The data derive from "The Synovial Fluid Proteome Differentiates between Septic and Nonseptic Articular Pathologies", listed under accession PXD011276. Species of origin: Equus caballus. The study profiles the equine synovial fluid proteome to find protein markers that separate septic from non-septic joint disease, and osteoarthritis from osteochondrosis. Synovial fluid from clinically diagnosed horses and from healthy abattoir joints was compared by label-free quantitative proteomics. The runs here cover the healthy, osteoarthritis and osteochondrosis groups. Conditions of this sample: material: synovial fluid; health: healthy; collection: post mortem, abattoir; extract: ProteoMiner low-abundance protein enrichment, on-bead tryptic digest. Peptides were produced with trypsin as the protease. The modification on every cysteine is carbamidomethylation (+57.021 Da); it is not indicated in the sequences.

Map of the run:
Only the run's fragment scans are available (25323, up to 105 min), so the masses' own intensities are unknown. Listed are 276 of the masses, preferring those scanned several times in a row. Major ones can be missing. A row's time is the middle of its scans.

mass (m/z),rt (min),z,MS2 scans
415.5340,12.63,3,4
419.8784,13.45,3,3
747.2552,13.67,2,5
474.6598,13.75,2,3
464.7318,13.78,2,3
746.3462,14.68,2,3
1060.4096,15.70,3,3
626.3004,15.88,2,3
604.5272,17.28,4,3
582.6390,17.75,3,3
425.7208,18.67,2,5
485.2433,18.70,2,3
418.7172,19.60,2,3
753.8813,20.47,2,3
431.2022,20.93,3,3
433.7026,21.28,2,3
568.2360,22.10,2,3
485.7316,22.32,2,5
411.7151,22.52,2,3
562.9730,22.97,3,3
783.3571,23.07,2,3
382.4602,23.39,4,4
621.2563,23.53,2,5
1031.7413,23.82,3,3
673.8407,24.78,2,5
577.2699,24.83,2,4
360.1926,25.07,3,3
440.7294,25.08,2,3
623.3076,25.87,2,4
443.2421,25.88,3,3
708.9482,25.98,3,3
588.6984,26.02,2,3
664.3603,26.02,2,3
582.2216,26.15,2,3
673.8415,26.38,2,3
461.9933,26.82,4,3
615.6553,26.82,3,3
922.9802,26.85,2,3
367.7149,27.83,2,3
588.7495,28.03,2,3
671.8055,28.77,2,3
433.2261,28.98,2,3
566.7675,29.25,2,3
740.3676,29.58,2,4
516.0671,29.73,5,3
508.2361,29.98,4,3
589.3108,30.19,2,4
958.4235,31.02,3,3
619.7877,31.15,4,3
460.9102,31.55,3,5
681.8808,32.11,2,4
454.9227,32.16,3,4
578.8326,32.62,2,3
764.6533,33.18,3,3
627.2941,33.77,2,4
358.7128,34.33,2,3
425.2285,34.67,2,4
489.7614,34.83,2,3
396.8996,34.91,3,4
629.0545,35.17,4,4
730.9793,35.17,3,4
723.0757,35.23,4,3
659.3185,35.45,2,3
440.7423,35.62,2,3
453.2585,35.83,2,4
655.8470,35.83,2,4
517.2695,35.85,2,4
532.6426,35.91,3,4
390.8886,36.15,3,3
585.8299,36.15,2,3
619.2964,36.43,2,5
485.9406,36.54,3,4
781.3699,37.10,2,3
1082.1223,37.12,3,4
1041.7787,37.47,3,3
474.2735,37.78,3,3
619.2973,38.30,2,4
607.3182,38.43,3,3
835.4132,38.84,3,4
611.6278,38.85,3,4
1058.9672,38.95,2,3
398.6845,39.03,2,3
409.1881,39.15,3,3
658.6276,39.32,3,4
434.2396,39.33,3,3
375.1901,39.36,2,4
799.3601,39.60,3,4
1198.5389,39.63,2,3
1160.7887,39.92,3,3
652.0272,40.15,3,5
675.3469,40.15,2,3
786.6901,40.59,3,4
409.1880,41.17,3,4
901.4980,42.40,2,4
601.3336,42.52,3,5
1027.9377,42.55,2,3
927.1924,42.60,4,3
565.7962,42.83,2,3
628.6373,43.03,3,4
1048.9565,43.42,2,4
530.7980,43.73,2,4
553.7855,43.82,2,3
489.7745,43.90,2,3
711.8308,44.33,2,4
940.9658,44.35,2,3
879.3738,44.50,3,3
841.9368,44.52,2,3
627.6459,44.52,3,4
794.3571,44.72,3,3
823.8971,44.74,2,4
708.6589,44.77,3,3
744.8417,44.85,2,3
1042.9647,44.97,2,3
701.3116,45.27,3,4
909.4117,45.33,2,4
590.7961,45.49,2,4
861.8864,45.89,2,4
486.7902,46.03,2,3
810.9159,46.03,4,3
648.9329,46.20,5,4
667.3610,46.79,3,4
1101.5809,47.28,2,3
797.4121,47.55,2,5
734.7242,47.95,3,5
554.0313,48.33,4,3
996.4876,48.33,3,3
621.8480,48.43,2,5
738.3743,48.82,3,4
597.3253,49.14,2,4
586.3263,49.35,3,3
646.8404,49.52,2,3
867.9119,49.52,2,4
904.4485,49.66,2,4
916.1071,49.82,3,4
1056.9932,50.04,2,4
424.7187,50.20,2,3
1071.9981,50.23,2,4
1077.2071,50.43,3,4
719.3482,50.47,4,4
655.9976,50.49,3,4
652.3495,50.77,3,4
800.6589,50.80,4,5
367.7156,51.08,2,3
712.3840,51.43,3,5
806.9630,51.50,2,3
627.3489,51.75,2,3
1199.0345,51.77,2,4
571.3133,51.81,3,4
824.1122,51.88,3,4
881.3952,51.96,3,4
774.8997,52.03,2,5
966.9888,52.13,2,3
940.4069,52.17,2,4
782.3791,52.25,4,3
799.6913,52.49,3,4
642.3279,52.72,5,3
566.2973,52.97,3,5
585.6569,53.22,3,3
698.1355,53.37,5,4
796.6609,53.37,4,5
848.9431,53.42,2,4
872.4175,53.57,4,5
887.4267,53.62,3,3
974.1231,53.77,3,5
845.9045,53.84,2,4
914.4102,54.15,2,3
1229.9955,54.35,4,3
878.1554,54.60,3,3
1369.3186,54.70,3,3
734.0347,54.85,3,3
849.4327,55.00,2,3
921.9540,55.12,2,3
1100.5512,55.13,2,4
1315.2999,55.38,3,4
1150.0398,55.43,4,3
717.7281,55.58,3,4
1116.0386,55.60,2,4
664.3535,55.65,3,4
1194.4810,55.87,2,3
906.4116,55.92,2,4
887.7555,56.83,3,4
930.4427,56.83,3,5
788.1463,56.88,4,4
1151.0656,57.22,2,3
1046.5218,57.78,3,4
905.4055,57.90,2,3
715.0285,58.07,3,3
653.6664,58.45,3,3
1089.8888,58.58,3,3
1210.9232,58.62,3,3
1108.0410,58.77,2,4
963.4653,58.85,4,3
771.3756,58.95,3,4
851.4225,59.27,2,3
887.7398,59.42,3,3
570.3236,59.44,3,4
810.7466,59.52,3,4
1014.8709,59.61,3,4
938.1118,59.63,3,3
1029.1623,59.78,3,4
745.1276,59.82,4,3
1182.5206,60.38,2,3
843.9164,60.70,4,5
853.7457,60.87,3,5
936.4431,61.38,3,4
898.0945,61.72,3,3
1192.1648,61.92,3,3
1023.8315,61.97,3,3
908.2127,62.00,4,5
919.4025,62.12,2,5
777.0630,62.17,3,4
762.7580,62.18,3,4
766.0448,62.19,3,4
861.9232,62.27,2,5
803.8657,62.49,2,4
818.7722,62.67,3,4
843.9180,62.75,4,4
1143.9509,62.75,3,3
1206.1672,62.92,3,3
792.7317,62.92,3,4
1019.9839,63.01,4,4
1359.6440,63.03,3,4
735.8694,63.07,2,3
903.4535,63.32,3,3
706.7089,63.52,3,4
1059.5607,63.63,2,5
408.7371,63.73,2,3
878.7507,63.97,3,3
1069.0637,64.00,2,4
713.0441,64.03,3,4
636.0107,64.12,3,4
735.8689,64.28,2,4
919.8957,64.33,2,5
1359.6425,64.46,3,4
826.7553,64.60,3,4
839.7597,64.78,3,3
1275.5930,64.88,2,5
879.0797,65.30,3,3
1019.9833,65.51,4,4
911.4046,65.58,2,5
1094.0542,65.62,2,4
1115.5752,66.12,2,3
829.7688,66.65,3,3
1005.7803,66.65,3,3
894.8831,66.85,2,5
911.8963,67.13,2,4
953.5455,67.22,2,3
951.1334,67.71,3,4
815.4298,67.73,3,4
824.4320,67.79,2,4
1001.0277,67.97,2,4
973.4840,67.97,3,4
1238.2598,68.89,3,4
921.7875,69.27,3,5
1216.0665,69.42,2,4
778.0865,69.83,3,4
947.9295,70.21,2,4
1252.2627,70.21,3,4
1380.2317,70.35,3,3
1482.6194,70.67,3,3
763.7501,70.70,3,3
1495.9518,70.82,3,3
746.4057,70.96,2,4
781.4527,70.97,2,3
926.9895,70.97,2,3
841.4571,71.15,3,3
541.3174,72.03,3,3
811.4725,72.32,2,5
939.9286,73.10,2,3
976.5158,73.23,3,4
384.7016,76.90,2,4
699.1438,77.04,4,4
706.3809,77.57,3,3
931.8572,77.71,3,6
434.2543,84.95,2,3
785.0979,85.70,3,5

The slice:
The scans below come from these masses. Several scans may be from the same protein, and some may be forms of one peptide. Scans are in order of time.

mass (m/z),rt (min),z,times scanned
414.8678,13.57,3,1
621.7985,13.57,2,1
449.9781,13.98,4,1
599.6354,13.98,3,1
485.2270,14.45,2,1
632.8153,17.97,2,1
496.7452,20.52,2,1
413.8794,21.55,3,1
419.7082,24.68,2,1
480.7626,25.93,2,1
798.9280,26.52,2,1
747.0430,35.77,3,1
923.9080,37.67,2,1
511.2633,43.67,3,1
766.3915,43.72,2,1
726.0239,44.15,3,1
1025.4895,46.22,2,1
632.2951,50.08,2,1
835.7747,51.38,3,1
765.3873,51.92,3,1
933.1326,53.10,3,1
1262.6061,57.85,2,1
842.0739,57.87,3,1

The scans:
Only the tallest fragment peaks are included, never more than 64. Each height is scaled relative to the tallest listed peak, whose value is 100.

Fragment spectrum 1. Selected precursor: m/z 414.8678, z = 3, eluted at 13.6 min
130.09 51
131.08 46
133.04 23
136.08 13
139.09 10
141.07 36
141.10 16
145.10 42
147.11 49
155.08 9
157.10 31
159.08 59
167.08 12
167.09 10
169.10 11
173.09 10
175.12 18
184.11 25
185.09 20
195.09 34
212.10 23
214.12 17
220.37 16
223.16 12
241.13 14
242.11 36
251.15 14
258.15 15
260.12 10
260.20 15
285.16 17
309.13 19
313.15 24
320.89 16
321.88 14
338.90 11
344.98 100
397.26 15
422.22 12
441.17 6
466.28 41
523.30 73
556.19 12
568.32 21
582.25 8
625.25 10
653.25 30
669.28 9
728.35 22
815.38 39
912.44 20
Peak annotations: 147.11 [y1]; 260.20 [y2]; 397.26 [y3]; 568.32 [y5]; 728.35 [y6]; 815.38 [y7]; 912.44 [y8]; 159.08 [b2]; 260.12 [b3]; 130.09 [y1-NH3]; 141.07 [b2-H2O]; 242.11 [b3-H2O]; 313.15 [b4-H2O]; 131.08 [a2]; 309.13 [int(GNH)]; 422.22 [int(GNHI)]; 653.25 [int(PSCGNH)]; 133.04 [Imm-C(cam)]
Putative peptide: TGTAPSCGNHIK
Probability correct: 0.99
From: Coronin (CORO7, F7ALQ9)

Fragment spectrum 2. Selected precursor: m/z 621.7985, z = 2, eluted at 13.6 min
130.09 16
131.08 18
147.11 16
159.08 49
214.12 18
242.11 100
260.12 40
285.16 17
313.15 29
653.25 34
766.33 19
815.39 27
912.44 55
The same neutral mass as scan 1, in a different charge state and at about the same time. Shared peaks include scan 1's b2, b3, y1, y7 and y8.
Peak annotations: 147.11 [y1]; 815.39 [y7]; 912.44 [y8]; 159.08 [b2]; 260.12 [b3]; 130.09 [y1-NH3]; 242.11 [b3-H2O]; 313.15 [b4-H2O]; 131.08 [a2]; 653.25 [int(PSCGNH)]
Putative peptide: TGTAPSCGNHIK
Probability correct: 0.90
From: Coronin (CORO7, F7ALQ9)

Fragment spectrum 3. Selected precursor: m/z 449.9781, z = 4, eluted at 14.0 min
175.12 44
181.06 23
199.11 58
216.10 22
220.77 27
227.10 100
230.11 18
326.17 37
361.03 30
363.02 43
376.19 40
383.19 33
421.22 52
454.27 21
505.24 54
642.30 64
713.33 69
Peak annotations: 175.12 [y1]; 376.19 [y3]; 505.24 [y4]; 642.30 [y5]; 713.33 [y6]; 454.27 [b4]; 326.17 [int(PEV)]
Putative peptide: VKPEVSQSTQAHESNR
Probability correct: 0.90
From: Coronin (CORO7, F7ALQ9)

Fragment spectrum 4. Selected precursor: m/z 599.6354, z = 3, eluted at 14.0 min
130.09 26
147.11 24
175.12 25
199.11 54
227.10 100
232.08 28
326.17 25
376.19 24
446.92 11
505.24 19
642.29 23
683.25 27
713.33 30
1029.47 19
Same neutral mass as scan 3, at another charge and at about the same time. Recurring here: scan 3's y1, y3, y4, y5 and y6.
Peak annotations: 175.12 [y1]; 376.19 [y3]; 505.24 [y4]; 642.29 [y5]; 713.33 [y6]; 1029.47 [y9]; 326.17 [int(PEV)]
Putative peptide: VKPEVSQSTQAHESNR
Probability correct: 0.90
From: Coronin (CORO7, F7ALQ9)

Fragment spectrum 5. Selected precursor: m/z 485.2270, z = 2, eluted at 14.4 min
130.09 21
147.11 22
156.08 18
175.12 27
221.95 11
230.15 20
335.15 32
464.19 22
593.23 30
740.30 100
Peak annotations: 175.12 [y1]; 335.15 [y2]; 464.19 [y3]; 593.23 [y4]; 740.30 [y5]; 230.15 [b2]
Putative peptide: TKFEECR
Probability correct: 0.99
From: Ran-specific GTPase-activating protein (RANBP1, A0A3Q2GZK6)

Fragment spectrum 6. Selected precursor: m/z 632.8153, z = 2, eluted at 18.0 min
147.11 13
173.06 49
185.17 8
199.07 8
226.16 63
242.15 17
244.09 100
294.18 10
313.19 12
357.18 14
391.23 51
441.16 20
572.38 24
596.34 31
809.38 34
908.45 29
Peak annotations: 147.11 [y1]; 809.38 [y7]; 908.45 [y8]; 173.06 [b2]; 244.09 [b3]; 357.18 [b4]; 242.15 [int(GAL)]
Putative peptide: DGALVGTTCKDK
Probability correct: 0.90
From: Coronin (CORO7, F7ALQ9)

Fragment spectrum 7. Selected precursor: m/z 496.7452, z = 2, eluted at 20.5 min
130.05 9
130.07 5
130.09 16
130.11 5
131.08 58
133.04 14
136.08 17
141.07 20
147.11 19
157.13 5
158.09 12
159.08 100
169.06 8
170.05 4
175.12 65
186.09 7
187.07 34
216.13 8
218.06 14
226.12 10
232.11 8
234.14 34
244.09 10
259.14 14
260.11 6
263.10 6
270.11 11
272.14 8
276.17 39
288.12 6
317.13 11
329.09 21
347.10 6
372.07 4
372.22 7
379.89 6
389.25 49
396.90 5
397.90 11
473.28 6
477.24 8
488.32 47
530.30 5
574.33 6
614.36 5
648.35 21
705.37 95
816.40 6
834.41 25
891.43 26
Peak annotations: 175.12 [y1]; 276.17 [y2]; 389.25 [y3]; 488.32 [y4]; 648.35 [y5]; 705.37 [y6]; 834.41 [y7]; 891.43 [y8]; 159.08 [b2]; 288.12 [b3]; 158.09 [y1-NH3]; 259.14 [y2-NH3]; 372.22 [y3-NH3]; 816.40 [y7-H2O]; 141.07 [b2-H2O]; 270.11 [b3-H2O]; 131.08 [a2]; 169.06 [int(GE-H2O)]; 187.07 [int(GE)]; 218.06 [int(GC)]; 232.11 [int(CV-CO)]; 244.09 [int(GEG)]; 260.11 [int(CV)]; 317.13 [int(GCV)]; 329.09 [int(EGC-H2O)]; 347.10 [int(EGC)]; 133.04 [Imm-C(cam)]
Putative peptide: TGEGCVITR
Probability correct: 0.99
From: Acid ceramidase (LOC111770943, A0A3Q2HHA1)

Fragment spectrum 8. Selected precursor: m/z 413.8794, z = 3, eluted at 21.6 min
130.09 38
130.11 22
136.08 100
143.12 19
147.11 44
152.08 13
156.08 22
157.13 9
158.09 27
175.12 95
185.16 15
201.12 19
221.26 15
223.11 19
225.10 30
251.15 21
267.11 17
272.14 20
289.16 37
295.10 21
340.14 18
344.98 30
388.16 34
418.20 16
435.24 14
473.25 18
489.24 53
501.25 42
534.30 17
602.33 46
Peak annotations: 175.12 [y1]; 289.16 [y2]; 418.20 [y3]; 489.24 [y4]; 602.33 [y5]; 225.10 [b2]; 388.16 [b3]; 501.25 [b4]; 158.09 [y1-NH3]; 272.14 [y2-NH3]; 473.25 [a4]; 251.15 [int(LH)]; 136.08 [Imm-Y]
Putative peptide: HSYLHLAENR
Probability correct: 0.99
From: Ubiquitin-like modifier-activating enzyme 7 (UBA7, F7CFS8)

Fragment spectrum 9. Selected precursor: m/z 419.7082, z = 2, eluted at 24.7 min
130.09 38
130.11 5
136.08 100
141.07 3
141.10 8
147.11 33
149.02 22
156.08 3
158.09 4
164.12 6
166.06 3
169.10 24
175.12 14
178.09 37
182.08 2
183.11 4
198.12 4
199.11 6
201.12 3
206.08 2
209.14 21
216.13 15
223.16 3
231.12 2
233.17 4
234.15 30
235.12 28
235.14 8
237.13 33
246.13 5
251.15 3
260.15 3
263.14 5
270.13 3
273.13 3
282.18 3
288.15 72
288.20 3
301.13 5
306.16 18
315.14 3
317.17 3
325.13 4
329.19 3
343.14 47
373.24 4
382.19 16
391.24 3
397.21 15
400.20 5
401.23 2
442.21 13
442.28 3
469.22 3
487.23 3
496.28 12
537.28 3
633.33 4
Peak annotations: none
Putative peptide: unassigned

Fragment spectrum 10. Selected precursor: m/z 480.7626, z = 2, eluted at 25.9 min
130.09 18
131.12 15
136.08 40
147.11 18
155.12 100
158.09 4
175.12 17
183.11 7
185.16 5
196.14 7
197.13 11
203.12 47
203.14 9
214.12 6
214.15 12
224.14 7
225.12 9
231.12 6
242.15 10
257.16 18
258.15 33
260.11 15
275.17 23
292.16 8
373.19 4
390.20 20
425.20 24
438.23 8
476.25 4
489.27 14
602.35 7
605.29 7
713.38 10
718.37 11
Peak annotations: 147.11 [y1]; 275.17 [y2]; 390.20 [y3]; 489.27 [y4]; 602.35 [y5]; 231.12 [b2]; 130.09 [y1-NH3]; 257.16 [y2-H2O]; 258.15 [y2-NH3]; 713.38 [y6-NH3]; 203.12 [a2]; 373.19 [int(MQI)]
Putative peptide: VMQIVDQK
Probability correct: 0.99
From: Acid ceramidase (LOC111770943, A0A3Q2HHA1)

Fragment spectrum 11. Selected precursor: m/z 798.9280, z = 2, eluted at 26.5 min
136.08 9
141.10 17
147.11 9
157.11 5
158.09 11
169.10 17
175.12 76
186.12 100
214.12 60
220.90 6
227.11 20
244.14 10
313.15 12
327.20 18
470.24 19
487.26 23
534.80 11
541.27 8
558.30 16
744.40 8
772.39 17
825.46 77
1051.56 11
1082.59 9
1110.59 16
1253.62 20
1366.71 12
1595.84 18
Peak annotations: 175.12 [y1]; 487.26 [y5]; 558.30 [y6]; 825.46 [y9]; 534.80 [y11 2+]; 214.12 [b2]; 327.20 [b3]; 772.39 [b7]; 1110.59 [b11]; 157.11 [y1-H2O]; 158.09 [y1-NH3]; 470.24 [y5-NH3]; 541.27 [y6-NH3]; 1051.56 [y11-NH3]; 1253.62 [y13-NH3]; 1366.71 [y14-NH3]; 186.12 [a2]; 744.40 [a7]; 1082.59 [a11]; 141.10 [int(PA-CO)]; 169.10 [int(PA)]; 244.14 [int(SR)]; 313.15 [int(APGS)]
Putative peptide: NVLSDSRPAVAPGSAR
Probability correct: 0.90
From: Coronin (CORO1B, F7CVF5)

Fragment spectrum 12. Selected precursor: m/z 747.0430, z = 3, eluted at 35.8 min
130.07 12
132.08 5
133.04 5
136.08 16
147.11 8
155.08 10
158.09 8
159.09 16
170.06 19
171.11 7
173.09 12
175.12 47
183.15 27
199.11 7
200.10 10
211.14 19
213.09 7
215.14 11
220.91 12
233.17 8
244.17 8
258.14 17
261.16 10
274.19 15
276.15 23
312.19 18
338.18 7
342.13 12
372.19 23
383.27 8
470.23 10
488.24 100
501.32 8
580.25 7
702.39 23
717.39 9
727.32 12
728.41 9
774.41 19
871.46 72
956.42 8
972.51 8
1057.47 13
Peak annotations: 175.12 [y1]; 274.19 [y2]; 501.32 [y4]; 717.39 [y6]; 774.41 [y7]; 871.46 [y8]; 972.51 [y9]; 580.25 [b6]; 727.32 [b7]; 956.42 [b9]; 1057.47 [b10]; 158.09 [y1-NH3]; 312.19 [int(TPL)]; 470.23 [int(PGSEV)]
Putative peptide: GAQADHFTQTPLTPGSEVQVR
Probability correct: 0.99
From: Alanyl-tRNA editing protein Aarsd1 (AARSD1, A0A9L0RPV6)

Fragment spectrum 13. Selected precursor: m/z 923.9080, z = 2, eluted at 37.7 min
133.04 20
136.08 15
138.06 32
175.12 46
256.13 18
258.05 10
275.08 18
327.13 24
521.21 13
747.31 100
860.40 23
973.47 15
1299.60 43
Peak annotations: 175.12 [y1]; 521.21 [y4]; 747.31 [y6]; 860.40 [y7]; 973.47 [y8]; 1299.60 [y11]; 256.13 [b3-H2O]; 275.08 [int(CN)]; 327.13 [int(PND)]; 133.04 [Imm-C(cam)]
Putative peptide: SSVCNPNDIIPECADR
Probability correct: 0.90
From: IQ motif containing GTPase activating protein 2 (IQGAP2, F6V6L8)

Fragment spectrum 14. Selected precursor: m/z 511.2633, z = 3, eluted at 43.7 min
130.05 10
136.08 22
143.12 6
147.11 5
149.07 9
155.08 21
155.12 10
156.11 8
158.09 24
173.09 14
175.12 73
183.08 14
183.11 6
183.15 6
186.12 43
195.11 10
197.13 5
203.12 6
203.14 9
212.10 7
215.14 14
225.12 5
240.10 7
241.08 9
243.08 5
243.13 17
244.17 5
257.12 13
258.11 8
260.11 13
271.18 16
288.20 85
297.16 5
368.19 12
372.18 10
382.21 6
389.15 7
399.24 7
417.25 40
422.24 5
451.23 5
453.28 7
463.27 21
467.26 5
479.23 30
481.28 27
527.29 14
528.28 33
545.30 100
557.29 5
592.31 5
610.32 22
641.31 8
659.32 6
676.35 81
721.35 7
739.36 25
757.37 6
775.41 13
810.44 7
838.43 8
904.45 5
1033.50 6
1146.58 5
Peak annotations: 175.12 [y1]; 288.20 [y2]; 417.25 [y3]; 545.30 [y4]; 676.35 [y5]; 775.41 [y6]; 904.45 [y7]; 1033.50 [y8]; 1146.58 [y9]; 258.11 [b3]; 757.37 [b7]; 158.09 [y1-NH3]; 271.18 [y2-NH3]; 399.24 [y3-H2O]; 527.29 [y4-H2O]; 528.28 [y4-NH3]; 659.32 [y5-NH3]; 183.08 [b2-H2O]; 240.10 [b3-H2O]; 368.19 [b4-H2O]; 481.28 [b5-H2O]; 610.32 [b6-H2O]; 739.36 [b7-H2O]; 838.43 [b8-H2O]; 173.09 [a2]; 186.12 [int(GK)]; 215.14 [int(LE-CO)]; 225.12 [int(LE-H2O)]; 243.13 [int(LE)]; 260.11 [int(MQ)]; 372.18 [int(LEE)]; 389.15 [int(MQE)]
Putative peptide: EAGKLEEVMQELR
Probability correct: 0.99
From: Coronin (CORO1B, F7CVF5)

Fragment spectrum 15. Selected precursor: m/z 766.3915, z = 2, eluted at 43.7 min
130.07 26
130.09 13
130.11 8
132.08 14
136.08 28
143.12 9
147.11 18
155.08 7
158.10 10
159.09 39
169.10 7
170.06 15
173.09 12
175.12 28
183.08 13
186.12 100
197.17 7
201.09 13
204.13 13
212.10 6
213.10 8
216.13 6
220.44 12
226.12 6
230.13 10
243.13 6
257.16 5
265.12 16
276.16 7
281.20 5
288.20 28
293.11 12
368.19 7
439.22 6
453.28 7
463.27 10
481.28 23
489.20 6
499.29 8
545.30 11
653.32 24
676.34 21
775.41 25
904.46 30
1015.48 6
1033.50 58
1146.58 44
Same neutral mass as scan 14, in a different charge state and at about the same time. Shared peaks include scan 14's y1, y2, y4, y5, y6, y7, y8 and y9.
Peak annotations: 175.12 [y1]; 288.20 [y2]; 545.30 [y4]; 676.34 [y5]; 775.41 [y6]; 904.46 [y7]; 1033.50 [y8]; 1146.58 [y9]; 201.09 [b2]; 499.29 [b5]; 1015.48 [y8-H2O]; 183.08 [b2-H2O]; 368.19 [b4-H2O]; 481.28 [b5-H2O]; 173.09 [a2]; 186.12 [int(GK)]; 243.13 [int(LE)]; 257.16 [int(AGK)]; 489.20 [int(EEVM)]
Putative peptide: EAGKLEEVMQELR
Probability correct: 0.99
From: Coronin (CORO1B, F7CVF5)

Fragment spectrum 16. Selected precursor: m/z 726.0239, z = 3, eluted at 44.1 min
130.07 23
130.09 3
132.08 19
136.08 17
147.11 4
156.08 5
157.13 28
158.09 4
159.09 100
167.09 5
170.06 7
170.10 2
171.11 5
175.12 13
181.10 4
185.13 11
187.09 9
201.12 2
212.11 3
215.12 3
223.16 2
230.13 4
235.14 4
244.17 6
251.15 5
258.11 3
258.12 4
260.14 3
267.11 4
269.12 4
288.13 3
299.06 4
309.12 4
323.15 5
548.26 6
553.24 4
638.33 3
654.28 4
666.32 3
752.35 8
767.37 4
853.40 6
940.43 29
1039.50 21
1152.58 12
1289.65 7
Peak annotations: 175.12 [y1]; 548.26 [y4]; 752.35 [y6]; 853.40 [y7]; 940.43 [y8]; 1039.50 [y9]; 1152.58 [y10]; 1289.65 [y11]; 185.13 [b2]; 158.09 [y1-NH3]; 157.13 [a2]; 223.16 [int(HL-CO)]; 230.13 [int(AW-CO)]; 251.15 [int(HL)]; 258.11 [int(QE)]; 258.12 [int(AW)]; 260.14 [int(WT-CO)]; 267.11 [int(EH)]; 288.13 [int(WT)]; 159.09 [Imm-W]
Putative peptide: LAWTGTQEHLVSTGFNQMR
Probability correct: 0.99
From: Coronin (CORO7, F7ALQ9)

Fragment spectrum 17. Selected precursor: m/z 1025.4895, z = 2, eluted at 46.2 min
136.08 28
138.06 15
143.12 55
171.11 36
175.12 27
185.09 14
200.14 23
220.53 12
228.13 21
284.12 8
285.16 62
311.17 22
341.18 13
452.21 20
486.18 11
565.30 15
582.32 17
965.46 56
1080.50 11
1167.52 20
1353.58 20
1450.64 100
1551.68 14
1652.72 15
Peak annotations: 175.12 [y1]; 965.46 [y8]; 1080.50 [y9]; 1167.52 [y10]; 1353.58 [y12]; 1450.64 [y13]; 1551.68 [y14]; 1652.72 [y15]; 171.11 [b2]; 285.16 [b3]; 582.32 [b6-H2O]; 143.12 [a2]; 200.14 [int(LN-CO)]; 228.13 [int(LN)]; 284.12 [int(PGE)]; 486.18 [int(PGESD)]
Putative peptide: GLNLTTPGESDGFCANQLR
Probability correct: 0.99
From: Coronin (CORO7, F7ALQ9)

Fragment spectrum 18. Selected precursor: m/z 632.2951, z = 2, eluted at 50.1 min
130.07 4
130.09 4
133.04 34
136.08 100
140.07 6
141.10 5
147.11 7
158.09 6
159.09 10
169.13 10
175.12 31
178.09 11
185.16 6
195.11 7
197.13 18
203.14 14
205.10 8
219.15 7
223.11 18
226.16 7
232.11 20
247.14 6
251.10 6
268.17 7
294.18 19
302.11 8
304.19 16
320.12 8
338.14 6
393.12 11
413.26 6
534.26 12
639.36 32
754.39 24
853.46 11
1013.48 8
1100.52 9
Peak annotations: 175.12 [y1]; 639.36 [y5]; 754.39 [y6]; 853.46 [y7]; 1013.48 [y8]; 1100.52 [y9]; 251.10 [b2]; 158.09 [y1-NH3]; 393.12 [b3-H2O]; 223.11 [a2]; 205.10 [int(GF)]; 320.12 [int(DGF)]; 133.04 [Imm-C(cam)]; 136.08 [Imm-Y]
Putative peptide: YSCVDGFFLR
Probability correct: 0.99
From: Sushi, von Willebrand factor type A, EGF and pentraxin domain-containing protein 1 (SVEP1, F6Z058)

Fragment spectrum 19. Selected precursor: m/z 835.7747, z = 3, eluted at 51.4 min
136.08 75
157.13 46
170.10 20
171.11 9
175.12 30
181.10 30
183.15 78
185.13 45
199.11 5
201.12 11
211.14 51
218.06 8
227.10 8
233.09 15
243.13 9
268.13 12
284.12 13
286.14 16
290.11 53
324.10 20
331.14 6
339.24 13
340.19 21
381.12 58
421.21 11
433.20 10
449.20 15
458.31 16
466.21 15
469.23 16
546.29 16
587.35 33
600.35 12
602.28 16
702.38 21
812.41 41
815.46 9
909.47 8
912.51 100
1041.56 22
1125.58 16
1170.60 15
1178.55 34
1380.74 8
Peak annotations: 175.12 [y1]; 458.31 [y4]; 587.35 [y5]; 702.38 [y6]; 815.46 [y7]; 912.51 [y8]; 1041.56 [y9]; 1170.60 [y10]; 1380.74 [y12]; 185.13 [b2]; 1125.58 [b11]; 157.13 [a2]; 284.12 [int(GEP)]; 339.24 [int(PLK)]; 340.19 [int(LEP)]; 469.23 [int(EPLE)]
Putative peptide: ALEPLKGTEGEPLEEPLDEALVR
Probability correct: 0.90
From: Ubiquitin-like modifier-activating enzyme 7 (UBA7, F7CFS8)
Probable co-eluting peptide: YCGLPGEYWLGNDK (2+, m/z 836.38): 324.10 [b2]; 381.12 [b3]; 433.20 [y4]; 546.29 [y5]; 1178.55 [y10]

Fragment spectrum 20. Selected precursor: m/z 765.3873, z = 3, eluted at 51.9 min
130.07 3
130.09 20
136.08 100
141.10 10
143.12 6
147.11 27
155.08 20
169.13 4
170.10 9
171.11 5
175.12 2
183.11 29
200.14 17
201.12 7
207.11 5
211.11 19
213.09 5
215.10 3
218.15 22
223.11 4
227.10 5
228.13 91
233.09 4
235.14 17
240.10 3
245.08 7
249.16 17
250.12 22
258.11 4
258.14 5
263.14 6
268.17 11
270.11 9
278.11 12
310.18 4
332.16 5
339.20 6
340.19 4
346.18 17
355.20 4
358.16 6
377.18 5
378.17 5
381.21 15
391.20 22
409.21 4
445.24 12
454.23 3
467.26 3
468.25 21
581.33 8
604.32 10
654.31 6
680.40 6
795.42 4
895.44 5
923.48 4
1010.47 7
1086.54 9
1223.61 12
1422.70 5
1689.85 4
Peak annotations: 147.11 [y1]; 218.15 [y2]; 381.21 [y3]; 468.25 [y4]; 581.33 [y5]; 680.40 [y6]; 795.42 [y7]; 923.48 [y8]; 1086.54 [y9]; 1223.61 [y10]; 1422.70 [y12]; 1689.85 [y15]; 228.13 [b2]; 391.20 [b3]; 130.09 [y1-NH3]; 201.12 [y2-NH3]; 211.11 [b2-NH3]; 200.14 [a2]; 143.12 [int(GL-CO)]; 155.08 [int(PG)]; 171.11 [int(GL)]; 213.09 [int(DP)]; 215.10 [int(VD)]; 235.14 [int(YV-CO)]; 250.12 [int(NY-CO)]; 263.14 [int(YV)]; 268.17 [int(PGL)]; 270.11 [int(DPG)]; 278.11 [int(NY)]; 339.20 [int(PGLA)]; 377.18 [int(NYV)]; 378.17 [int(YVD)]; 467.26 [int(PGLAQ)]; 604.32 [int(PGLAQH)]; 136.08 [Imm-Y]
Putative peptide: INYVDPGLAQHYQDVLSYAK
Probability correct: 0.99
From: IQ motif containing GTPase activating protein 2 (IQGAP2, F6V6L8)

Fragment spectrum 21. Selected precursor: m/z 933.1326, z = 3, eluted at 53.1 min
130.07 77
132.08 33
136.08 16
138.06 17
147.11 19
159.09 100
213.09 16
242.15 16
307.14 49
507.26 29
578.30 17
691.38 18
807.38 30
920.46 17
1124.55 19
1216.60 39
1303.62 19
Peak annotations: 147.11 [y1]; 307.14 [y2]; 507.26 [y4]; 578.30 [y5]; 691.38 [y6]; 1216.60 [y11]; 1303.62 [y12]; 242.15 [b2]; 807.38 [b7]; 920.46 [b8]; 1124.55 [b10]; 213.09 [int(PD)]; 159.09 [Imm-W]
Putative peptide: LQGHQDQIFGLAWSPDGQQLATVCK
Probability correct: 0.90
From: Coronin (CORO7, F7ALQ9)

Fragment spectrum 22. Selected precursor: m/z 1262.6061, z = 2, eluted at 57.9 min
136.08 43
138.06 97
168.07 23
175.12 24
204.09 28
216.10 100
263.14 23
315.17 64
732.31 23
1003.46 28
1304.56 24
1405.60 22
Peak annotations: 175.12 [y1]; 732.31 [y5]; 1003.46 [y8]; 1304.56 [y11]; 1405.60 [y12]; 216.10 [b2]; 315.17 [b3]; 263.14 [int(VY)]; 136.08 [Imm-Y]
Putative peptide: SQVYLTLNSLTGEDTAVYYCAR
Probability correct: 0.90
From: Immunoglobulin heavy constant mu (IGHM, A0A5F5PLA4)

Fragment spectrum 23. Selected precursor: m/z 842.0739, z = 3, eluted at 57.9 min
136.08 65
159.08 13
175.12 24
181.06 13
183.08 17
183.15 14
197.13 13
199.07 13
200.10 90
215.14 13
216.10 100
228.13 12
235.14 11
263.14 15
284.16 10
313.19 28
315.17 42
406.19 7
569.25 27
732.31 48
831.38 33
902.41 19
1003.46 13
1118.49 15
The same neutral mass as scan 22, at another charge and at about the same time. Recurring here: scan 22's b2, b3, y1, y5 and y8.
Peak annotations: 175.12 [y1]; 406.19 [y3]; 569.25 [y4]; 732.31 [y5]; 831.38 [y6]; 902.41 [y7]; 1003.46 [y8]; 1118.49 [y9]; 216.10 [b2]; 315.17 [b3]; 199.07 [b2-NH3]; 159.08 [int(TG)]; 197.13 [int(LT-H2O)]; 215.14 [int(LT)]; 228.13 [int(QV)]; 235.14 [int(VY-CO)]; 263.14 [int(VY)]; 136.08 [Imm-Y]
Putative peptide: SQVYLTLNSLTGEDTAVYYCAR
Probability correct: 0.90
From: Immunoglobulin heavy constant mu (IGHM, A0A5F5PLA4)

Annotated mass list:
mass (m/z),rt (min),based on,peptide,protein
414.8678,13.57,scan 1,TGTAPSCGNHIK,CORO7
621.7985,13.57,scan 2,TGTAPSCGNHIK,CORO7
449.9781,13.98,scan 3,VKPEVSQSTQAHESNR,CORO7
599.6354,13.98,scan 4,VKPEVSQSTQAHESNR,CORO7
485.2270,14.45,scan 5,TKFEECR,RANBP1
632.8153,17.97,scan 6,DGALVGTTCKDK,CORO7
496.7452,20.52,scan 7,TGEGCVITR,Acid ceramidase (A0A3Q2HHA1)
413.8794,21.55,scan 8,HSYLHLAENR,UBA7
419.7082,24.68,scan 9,unassigned,-
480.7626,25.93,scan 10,VMQIVDQK,Acid ceramidase (A0A3Q2HHA1)
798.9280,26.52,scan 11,NVLSDSRPAVAPGSAR,CORO1B
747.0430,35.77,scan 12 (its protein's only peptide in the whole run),GAQADHFTQTPLTPGSEVQVR,AARSD1 (rests on one peptide)
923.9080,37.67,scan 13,SSVCNPNDIIPECADR,IQGAP2
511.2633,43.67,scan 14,EAGKLEEVMQELR,CORO1B
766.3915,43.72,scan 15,EAGKLEEVMQELR,CORO1B
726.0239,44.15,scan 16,LAWTGTQEHLVSTGFNQMR,CORO7
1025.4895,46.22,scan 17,GLNLTTPGESDGFCANQLR,CORO7
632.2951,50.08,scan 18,YSCVDGFFLR,SVEP1
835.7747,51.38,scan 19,ALEPLKGTEGEPLEEPLDEALVR,UBA7
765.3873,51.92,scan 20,INYVDPGLAQHYQDVLSYAK,IQGAP2
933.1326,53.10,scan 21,LQGHQDQIFGLAWSPDGQQLATVCK,CORO7
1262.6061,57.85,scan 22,SQVYLTLNSLTGEDTAVYYCAR,IGHM
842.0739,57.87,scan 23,SQVYLTLNSLTGEDTAVYYCAR,IGHM

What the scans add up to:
- Scans 1, 2, 3, 4, 6, 16, 17 and 21: 6 peptides of Coronin (CORO7, F7ALQ9). These scans cover residues 28-39, 179-190, 199-214, 218-236, 490-508 and 631-655 of its 1008 residues.
- Scans 7 and 10: 2 peptides of Acid ceramidase (LOC111770943, A0A3Q2HHA1). These scans cover residues 93-100 and 288-296 of its 398 residues.
- Scans 8 and 19: 2 peptides of Ubiquitin-like modifier-activating enzyme 7 (UBA7, F7CFS8). These scans cover residues 325-347 and 830-839 of its 959 residues.
- Scans 11, 14 and 15: 2 peptides of Coronin (CORO1B, F7CVF5). These scans cover residues 389-404 and 428-440 of its 468 residues.
- Scans 13 and 20: 2 peptides of IQ motif containing GTPase activating protein 2 (IQGAP2, F6V6L8). These scans cover residues 481-500 and 561-576 of its 1574 residues.